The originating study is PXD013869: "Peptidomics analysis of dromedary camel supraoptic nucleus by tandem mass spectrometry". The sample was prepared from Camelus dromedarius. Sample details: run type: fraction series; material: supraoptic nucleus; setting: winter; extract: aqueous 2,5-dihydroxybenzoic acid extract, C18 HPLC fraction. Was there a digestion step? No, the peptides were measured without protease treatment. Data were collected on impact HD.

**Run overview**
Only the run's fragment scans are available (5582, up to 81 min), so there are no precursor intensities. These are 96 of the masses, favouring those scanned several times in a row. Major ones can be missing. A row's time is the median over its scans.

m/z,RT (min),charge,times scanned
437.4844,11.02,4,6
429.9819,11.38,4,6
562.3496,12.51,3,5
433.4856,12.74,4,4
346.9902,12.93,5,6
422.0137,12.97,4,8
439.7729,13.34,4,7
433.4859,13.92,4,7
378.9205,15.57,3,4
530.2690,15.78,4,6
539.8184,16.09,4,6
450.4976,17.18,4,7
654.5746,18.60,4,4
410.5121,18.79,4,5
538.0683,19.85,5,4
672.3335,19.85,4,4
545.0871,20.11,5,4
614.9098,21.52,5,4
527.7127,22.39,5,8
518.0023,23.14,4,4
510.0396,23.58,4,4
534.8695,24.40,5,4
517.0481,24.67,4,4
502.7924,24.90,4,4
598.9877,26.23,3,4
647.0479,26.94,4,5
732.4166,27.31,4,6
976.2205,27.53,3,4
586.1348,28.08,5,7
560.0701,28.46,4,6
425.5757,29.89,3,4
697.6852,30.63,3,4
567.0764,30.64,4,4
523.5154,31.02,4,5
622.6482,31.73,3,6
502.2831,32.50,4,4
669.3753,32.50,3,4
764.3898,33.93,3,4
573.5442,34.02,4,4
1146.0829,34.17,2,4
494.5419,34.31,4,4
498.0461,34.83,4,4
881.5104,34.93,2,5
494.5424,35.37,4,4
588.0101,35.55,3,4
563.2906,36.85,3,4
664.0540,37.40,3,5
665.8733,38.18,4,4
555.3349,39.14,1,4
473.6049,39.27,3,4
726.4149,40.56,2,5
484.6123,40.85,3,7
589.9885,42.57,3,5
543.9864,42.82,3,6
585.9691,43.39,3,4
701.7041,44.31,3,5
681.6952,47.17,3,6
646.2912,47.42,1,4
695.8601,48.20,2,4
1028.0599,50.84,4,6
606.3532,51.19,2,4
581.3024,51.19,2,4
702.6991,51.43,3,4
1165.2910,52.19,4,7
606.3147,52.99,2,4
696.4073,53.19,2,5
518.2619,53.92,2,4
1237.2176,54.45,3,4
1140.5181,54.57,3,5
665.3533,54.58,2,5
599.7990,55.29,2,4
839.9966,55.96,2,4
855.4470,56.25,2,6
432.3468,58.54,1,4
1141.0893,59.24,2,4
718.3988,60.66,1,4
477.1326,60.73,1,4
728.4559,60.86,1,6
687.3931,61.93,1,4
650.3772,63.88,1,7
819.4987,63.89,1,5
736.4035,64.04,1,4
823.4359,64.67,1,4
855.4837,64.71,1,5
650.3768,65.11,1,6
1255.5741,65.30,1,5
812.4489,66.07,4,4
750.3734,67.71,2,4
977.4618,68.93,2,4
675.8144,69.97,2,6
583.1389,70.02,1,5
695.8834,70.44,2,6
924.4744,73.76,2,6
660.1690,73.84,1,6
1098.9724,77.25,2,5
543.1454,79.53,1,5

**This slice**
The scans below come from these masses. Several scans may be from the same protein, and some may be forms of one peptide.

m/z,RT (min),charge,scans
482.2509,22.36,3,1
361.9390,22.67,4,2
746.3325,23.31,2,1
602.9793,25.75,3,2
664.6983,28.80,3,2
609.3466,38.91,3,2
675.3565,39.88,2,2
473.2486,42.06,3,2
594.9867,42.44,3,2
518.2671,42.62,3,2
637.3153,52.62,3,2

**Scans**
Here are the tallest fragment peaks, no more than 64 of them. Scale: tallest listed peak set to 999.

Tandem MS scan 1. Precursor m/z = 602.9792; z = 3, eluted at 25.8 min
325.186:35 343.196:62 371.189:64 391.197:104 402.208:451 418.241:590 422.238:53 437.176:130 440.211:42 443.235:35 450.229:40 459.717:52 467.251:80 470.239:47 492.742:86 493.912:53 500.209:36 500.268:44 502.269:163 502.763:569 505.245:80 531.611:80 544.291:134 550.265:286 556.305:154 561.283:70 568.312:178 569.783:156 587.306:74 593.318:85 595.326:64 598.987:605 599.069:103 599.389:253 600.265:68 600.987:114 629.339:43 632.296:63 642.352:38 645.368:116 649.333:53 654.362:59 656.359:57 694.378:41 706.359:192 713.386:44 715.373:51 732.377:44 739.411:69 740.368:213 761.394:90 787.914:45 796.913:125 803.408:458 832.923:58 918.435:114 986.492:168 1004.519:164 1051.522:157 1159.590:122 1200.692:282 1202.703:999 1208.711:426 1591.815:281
Fragment ions:
m/z 391.197: b4
m/z 402.208: y7^2+
m/z 437.176: y3
m/z 459.717: y8^2+
m/z 502.269: b5-NH3
m/z 502.763: b9^2+
m/z 550.265: y4
m/z 629.339: b12^2+
m/z 649.333: y5
m/z 706.359: y6
m/z 739.411: y7-CH4SO
m/z 761.394: b7
m/z 803.408: y7
m/z 832.923: y14^2+
m/z 918.435: y8
m/z 1004.519: b9
Putative IDs: {"AAFTKNQKDPGVLDRM[Oxidation]": "99%"}

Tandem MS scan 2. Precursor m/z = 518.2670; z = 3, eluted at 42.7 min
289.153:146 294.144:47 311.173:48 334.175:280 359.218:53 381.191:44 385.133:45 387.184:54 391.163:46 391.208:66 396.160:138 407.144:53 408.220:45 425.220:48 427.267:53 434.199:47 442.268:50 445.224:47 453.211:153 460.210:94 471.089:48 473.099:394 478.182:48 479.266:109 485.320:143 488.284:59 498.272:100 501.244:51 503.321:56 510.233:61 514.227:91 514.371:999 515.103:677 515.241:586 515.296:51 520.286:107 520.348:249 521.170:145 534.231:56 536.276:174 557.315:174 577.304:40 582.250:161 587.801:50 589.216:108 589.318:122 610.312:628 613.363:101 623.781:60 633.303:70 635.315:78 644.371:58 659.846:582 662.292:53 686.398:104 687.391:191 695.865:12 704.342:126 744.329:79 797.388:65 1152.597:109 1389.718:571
Fragment ions:
m/z 334.175: b3
m/z 427.267: y4-NH3
m/z 434.199: b7^2+
m/z 479.266: y8^2+
m/z 534.231: int. FDRD
m/z 610.312: y10^2+
m/z 633.303: b10^2+
m/z 659.846: y11^2+
m/z 686.398: y6
m/z 1389.718: y12
Putative IDs: {"YAVFDRDQNRVGL": "99%"}

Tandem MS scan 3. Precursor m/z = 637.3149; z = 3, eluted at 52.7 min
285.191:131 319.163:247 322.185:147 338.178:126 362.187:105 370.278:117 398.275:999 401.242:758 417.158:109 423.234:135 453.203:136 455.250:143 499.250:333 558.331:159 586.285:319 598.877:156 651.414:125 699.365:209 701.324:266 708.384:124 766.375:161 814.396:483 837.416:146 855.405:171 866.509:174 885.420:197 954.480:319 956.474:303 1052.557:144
Fragment ions:
m/z 322.185: int. IAH
m/z 362.187: y3
m/z 423.234: int. IAHT
m/z 499.250: y4
m/z 586.285: y5
m/z 699.365: y6
m/z 701.324: b6
m/z 814.396: y7
m/z 855.405: b8
m/z 885.420: y8
m/z 954.480: b9
m/z 956.474: y9
Putative IDs: {"YDIAHTPGVAADLSHIET": "99%"}

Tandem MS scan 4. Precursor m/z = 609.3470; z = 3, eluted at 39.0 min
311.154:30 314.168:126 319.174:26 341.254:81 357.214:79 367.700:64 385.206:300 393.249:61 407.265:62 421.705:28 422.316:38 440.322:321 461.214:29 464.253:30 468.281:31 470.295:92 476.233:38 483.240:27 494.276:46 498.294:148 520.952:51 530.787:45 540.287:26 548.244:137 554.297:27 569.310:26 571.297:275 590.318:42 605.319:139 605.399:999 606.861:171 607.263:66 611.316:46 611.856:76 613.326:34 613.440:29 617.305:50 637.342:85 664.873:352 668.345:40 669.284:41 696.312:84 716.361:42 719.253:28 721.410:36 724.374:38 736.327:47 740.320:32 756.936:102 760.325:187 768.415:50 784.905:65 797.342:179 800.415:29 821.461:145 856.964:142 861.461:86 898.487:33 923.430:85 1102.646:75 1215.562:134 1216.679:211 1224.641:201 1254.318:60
Fragment ions:
m/z 314.168: b3
m/z 357.214: a4
m/z 385.206: b4
m/z 468.281: int. PELK
m/z 470.295: a5
m/z 498.294: b5
m/z 590.318: y5
m/z 664.873: y12^2+
m/z 721.410: y13^2+
m/z 724.374: b7
m/z 756.936: y14^2+
m/z 821.461: y15^2+
m/z 856.964: y16^2+
m/z 861.461: y8
m/z 1102.646: y10
Putative IDs: {"IAEAIPELKASIKKGEE": "99%"}

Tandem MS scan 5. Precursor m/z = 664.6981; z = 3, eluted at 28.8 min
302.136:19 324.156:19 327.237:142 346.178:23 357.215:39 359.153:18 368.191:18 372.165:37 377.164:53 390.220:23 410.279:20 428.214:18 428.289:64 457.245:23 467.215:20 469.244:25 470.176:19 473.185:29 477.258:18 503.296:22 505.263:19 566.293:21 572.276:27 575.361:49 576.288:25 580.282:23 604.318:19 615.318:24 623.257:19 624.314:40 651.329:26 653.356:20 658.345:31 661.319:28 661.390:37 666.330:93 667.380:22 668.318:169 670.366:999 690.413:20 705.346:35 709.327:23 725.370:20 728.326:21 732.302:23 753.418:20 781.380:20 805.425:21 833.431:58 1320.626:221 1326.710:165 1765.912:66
Fragment ions:
m/z 327.237: b3
m/z 359.153: y3-H2O
m/z 377.164: y3
m/z 410.279: b4-H2O
m/z 428.289: b4
m/z 505.263: y4
m/z 575.361: b5
m/z 576.288: y5
m/z 705.346: y6
m/z 833.431: y7
Putative IDs: {"VKVTFNSALAQKEAKKDD": "90%"}

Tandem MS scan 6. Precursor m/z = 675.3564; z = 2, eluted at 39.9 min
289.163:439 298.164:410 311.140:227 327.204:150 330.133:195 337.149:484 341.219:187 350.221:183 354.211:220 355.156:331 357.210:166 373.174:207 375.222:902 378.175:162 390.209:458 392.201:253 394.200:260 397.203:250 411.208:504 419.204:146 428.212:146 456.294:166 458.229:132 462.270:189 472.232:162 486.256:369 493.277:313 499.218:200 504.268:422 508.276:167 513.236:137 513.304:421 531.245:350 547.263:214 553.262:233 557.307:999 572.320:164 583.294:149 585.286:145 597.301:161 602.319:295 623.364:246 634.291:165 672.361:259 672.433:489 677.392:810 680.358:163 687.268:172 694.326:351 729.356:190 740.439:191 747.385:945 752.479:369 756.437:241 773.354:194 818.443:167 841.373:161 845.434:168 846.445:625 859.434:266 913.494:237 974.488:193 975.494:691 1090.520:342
Fragment ions:
m/z 357.210: y3-H2O
m/z 373.174: int. EDK
m/z 375.222: y3
m/z 419.204: b3
m/z 486.256: y4-H2O
m/z 504.268: y4
m/z 547.263: b5
m/z 634.291: b6
m/z 729.356: b7-H2O
m/z 747.385: b7
m/z 846.445: b8
m/z 913.494: y9-H2O
m/z 975.494: b9
m/z 1090.520: b10
Putative IDs: {"FDRGASIVEDKL": "99%"}

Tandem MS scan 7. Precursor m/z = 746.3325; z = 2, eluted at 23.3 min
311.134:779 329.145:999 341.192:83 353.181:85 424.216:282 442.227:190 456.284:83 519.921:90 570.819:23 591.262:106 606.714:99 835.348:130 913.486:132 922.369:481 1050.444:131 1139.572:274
Fragment ions:
m/z 311.134: b3-H2O
m/z 329.145: b3
m/z 424.216: b4-H2O
m/z 442.227: b4
m/z 591.262: y5
m/z 835.348: y7
m/z 922.369: y8
m/z 1050.444: y9
Putative IDs: {"EAQLQSDEREATD": "90%"}

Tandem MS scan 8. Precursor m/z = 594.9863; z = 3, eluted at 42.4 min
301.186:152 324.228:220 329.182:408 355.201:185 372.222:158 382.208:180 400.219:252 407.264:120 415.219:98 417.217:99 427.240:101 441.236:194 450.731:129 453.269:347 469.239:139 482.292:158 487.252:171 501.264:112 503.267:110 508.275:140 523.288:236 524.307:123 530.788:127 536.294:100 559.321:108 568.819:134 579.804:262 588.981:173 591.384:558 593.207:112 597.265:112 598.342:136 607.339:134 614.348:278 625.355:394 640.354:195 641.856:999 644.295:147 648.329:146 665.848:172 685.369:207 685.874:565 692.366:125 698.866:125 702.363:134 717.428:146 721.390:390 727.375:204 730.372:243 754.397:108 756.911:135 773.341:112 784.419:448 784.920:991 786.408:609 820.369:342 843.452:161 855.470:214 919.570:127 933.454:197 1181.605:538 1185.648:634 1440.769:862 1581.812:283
Fragment ions:
m/z 324.228: b3
m/z 415.219: int. LEAT
m/z 453.269: b4
m/z 482.292: b9^2+
m/z 501.264: y5-H2O
m/z 524.307: b5
m/z 559.321: b11-H2O^2+
m/z 579.804: y11^2+
m/z 588.981: precursor-H2O^3+
m/z 607.339: b6-H2O
m/z 625.355: b6
m/z 648.329: y6
m/z 665.848: y13^2+
m/z 730.372: y14^2+
m/z 754.397: b14^2+
m/z 820.369: y8
m/z 843.452: y16^2+
m/z 933.454: y9
Putative IDs: {"PLLEATPKLGDEKDVSA": "99%"}

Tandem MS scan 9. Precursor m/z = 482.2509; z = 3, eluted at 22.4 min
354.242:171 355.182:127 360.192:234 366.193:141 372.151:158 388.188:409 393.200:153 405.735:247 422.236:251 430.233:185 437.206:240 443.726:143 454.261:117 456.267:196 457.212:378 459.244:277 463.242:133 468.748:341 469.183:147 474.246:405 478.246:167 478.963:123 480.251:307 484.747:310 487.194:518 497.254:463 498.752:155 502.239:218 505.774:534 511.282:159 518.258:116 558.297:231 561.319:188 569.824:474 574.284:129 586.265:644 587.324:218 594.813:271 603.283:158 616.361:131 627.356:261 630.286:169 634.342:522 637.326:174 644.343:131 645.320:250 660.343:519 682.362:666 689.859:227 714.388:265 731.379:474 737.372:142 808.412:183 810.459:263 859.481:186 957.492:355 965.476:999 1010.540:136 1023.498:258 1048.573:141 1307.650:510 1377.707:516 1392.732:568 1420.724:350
Fragment ions:
m/z 366.193: y6^2+
m/z 393.200: b7^2+
m/z 422.236: y3
m/z 443.726: b8^2+
m/z 469.183: b4-H2O
m/z 487.194: b4
m/z 586.265: b5
m/z 660.343: y5
m/z 731.379: y6
m/z 859.481: y7
m/z 1023.498: b9
m/z 1307.650: y11
Putative IDs: {"HDSFVKATHFQK": "99%"}

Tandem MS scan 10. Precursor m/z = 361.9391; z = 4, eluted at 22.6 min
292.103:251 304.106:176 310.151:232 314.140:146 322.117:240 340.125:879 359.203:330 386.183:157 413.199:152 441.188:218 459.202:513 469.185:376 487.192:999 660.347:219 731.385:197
Same neutral mass as scan 9, at another charge and at about the same time. Recurring here: scan 9's b4, y5 and y6.
Fragment ions:
m/z 310.151: int. ATH
m/z 322.117: b3-H2O
m/z 340.125: b3
m/z 386.183: int. THF
m/z 459.202: a4
m/z 469.185: b4-H2O
m/z 487.192: b4
m/z 660.347: y5
m/z 731.385: y6
Putative IDs: {"HDSFVKATHFQK": "90%"}

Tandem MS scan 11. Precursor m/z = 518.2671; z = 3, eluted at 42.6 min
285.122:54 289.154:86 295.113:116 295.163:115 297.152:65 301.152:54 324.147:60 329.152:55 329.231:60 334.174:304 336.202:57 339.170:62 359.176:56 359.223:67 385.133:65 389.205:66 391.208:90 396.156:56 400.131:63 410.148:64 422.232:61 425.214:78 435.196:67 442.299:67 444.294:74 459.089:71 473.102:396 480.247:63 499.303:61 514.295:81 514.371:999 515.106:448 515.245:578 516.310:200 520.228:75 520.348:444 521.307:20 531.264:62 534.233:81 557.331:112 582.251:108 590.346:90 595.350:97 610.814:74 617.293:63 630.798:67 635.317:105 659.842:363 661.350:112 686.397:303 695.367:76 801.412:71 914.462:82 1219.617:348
Same precursor as scan 2 and at about the same time. The peaks in common include scan 2's b3, y6 and y11^2+.
Fragment ions:
m/z 334.174: b3
m/z 444.294: y4
m/z 534.233: int. FDRD
m/z 659.842: y11^2+
m/z 686.397: y6
m/z 695.367: y12^2+
m/z 801.412: y7
m/z 1219.617: y10
Putative IDs: {"YAVFDRDQNRVGL": "99%"}

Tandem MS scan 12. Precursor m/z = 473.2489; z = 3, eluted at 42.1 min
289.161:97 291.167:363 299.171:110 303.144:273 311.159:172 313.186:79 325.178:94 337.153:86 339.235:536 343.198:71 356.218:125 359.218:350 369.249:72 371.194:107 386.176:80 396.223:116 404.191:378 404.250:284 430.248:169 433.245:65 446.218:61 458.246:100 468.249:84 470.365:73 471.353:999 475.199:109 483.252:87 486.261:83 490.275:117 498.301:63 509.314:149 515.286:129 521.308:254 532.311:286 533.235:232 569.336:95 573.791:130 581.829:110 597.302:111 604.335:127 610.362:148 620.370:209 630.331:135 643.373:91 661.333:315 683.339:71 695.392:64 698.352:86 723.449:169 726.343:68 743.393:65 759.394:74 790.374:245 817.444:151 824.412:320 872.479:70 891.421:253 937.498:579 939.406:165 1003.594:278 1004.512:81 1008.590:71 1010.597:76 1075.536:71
Fragment ions:
m/z 303.144: y2
m/z 343.198: b4
m/z 369.249: int. IAAI
m/z 386.176: y3-H2O
m/z 396.223: b5-H2O
m/z 404.191: y3
m/z 446.218: y7^2+
m/z 509.314: b6-H2O
m/z 533.235: y4
m/z 573.791: y10^2+
m/z 610.362: b7-H2O
m/z 630.331: y11^2+
m/z 661.333: y5
m/z 790.374: y6
m/z 891.421: y7
m/z 1004.512: y8
m/z 1075.536: y9
Putative IDs: {"GTIAAITEKETHF": "99%"}

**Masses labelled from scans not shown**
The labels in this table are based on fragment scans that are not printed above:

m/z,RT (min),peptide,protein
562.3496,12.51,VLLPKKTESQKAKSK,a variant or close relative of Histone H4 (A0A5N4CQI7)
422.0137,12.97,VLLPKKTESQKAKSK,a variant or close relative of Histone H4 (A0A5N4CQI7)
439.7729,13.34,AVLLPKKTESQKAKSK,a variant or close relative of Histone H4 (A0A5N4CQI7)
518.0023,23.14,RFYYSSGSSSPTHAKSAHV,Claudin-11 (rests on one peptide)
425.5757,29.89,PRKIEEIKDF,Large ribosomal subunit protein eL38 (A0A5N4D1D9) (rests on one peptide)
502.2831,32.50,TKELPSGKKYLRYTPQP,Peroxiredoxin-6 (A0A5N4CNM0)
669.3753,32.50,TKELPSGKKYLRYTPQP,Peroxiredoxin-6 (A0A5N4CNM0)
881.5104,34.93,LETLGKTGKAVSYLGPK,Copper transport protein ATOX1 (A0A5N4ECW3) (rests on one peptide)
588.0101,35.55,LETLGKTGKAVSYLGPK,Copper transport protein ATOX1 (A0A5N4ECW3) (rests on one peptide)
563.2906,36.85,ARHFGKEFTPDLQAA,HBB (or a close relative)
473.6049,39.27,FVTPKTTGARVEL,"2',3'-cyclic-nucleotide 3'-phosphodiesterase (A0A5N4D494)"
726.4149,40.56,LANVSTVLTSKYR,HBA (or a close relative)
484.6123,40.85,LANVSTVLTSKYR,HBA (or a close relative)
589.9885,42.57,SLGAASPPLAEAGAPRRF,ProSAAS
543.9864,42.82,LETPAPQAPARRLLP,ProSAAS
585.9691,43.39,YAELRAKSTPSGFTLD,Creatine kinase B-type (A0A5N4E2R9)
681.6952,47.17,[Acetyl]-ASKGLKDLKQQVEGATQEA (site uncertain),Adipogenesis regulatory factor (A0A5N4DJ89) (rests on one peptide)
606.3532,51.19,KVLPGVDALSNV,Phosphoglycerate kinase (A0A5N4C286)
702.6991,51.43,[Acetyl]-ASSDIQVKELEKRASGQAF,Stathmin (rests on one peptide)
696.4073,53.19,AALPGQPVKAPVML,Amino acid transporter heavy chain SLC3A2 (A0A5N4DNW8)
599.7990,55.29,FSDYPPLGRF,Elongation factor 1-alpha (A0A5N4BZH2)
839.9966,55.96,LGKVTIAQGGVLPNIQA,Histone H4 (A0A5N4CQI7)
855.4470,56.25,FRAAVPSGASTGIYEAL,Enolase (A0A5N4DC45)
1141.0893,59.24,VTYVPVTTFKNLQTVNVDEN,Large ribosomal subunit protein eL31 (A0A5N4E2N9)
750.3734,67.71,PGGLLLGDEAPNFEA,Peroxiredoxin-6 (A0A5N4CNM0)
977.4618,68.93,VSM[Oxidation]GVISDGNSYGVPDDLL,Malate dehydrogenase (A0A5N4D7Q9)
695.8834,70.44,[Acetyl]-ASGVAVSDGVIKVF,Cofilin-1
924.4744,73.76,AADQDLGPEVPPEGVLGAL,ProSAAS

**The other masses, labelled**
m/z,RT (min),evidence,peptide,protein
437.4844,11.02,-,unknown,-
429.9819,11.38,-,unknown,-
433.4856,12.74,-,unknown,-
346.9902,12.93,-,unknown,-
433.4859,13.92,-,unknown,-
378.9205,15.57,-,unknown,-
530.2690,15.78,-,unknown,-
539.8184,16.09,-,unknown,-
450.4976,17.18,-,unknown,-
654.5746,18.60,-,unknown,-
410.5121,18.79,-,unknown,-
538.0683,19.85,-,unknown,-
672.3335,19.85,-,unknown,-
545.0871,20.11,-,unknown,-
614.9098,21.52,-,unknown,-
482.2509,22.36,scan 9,HDSFVKATHFQK,Protein S100 (A0A5N4CPZ2)
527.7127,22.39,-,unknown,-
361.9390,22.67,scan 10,HDSFVKATHFQK,Protein S100 (A0A5N4CPZ2)
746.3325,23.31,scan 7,EAQLQSDEREATD,DnaJ homolog subfamily C member 5 (A0A5N4CUZ1)
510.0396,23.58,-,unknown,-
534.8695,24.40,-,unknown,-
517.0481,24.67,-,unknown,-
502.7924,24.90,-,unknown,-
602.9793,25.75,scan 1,AAFTKNQKDPGVLDRM[Oxidation],Protein S100 (A0A5N4CPZ2)
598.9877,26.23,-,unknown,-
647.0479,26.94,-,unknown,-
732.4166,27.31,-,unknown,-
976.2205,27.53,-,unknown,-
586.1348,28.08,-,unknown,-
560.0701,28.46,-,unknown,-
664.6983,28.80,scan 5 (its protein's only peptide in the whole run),VKVTFNSALAQKEAKKDD,Integral membrane protein 2 (A0A5N4D9D8) (rests on one peptide)
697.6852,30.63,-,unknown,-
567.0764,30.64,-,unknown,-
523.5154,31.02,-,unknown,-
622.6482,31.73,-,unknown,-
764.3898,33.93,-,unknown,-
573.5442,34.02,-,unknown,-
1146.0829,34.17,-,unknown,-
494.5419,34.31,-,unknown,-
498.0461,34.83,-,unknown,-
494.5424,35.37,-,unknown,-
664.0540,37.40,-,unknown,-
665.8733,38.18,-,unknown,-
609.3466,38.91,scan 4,IAEAIPELKASIKKGEE,Malate dehydrogenase (A0A5N4CXG3)
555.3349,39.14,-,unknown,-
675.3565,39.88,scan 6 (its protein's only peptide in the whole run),FDRGASIVEDKL,"Glutamate dehydrogenase 1, mitochondrial (A0A5N4DJ91) (rests on one peptide)"
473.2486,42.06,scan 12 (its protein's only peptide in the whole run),GTIAAITEKETHF,Sodium-and chloride-dependent GABA transporter 3 (A0A5N4D029) (rests on one peptide)
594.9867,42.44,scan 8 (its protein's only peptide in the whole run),PLLEATPKLGDEKDVSA,Hsp90 co-chaperone Cdc37 (A0A5N4CL99) (rests on one peptide)
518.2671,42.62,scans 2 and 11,YAVFDRDQNRVGL,Cathepsin D (A0A5N4BY99)
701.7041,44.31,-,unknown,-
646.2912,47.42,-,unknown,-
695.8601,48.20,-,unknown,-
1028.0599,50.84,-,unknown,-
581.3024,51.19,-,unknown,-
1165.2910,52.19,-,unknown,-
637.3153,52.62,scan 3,YDIAHTPGVAADLSHIET,Malate dehydrogenase (A0A5N4CXG3)
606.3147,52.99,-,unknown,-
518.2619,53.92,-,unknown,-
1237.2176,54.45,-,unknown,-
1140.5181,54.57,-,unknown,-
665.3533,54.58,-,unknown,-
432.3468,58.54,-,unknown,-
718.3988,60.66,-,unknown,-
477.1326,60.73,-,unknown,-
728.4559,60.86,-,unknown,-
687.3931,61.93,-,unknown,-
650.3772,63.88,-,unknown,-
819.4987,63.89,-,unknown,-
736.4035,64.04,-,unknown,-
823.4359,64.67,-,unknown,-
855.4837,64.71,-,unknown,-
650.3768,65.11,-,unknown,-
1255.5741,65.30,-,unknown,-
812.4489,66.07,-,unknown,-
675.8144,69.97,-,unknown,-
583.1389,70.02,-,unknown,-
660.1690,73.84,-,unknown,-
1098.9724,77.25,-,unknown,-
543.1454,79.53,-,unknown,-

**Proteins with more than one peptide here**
- Scans 1, 9 and 10: 2 peptides of Protein S100 (Cadr_000024812, A0A5N4CPZ2). These scans cover residues 48-63 and 92-103 of its 103 residues.
- Scans 3 and 4: 2 peptides of Malate dehydrogenase (Cadr_000023726, A0A5N4CXG3). These scans cover residues 56-73 and 344-360 of its 366 residues.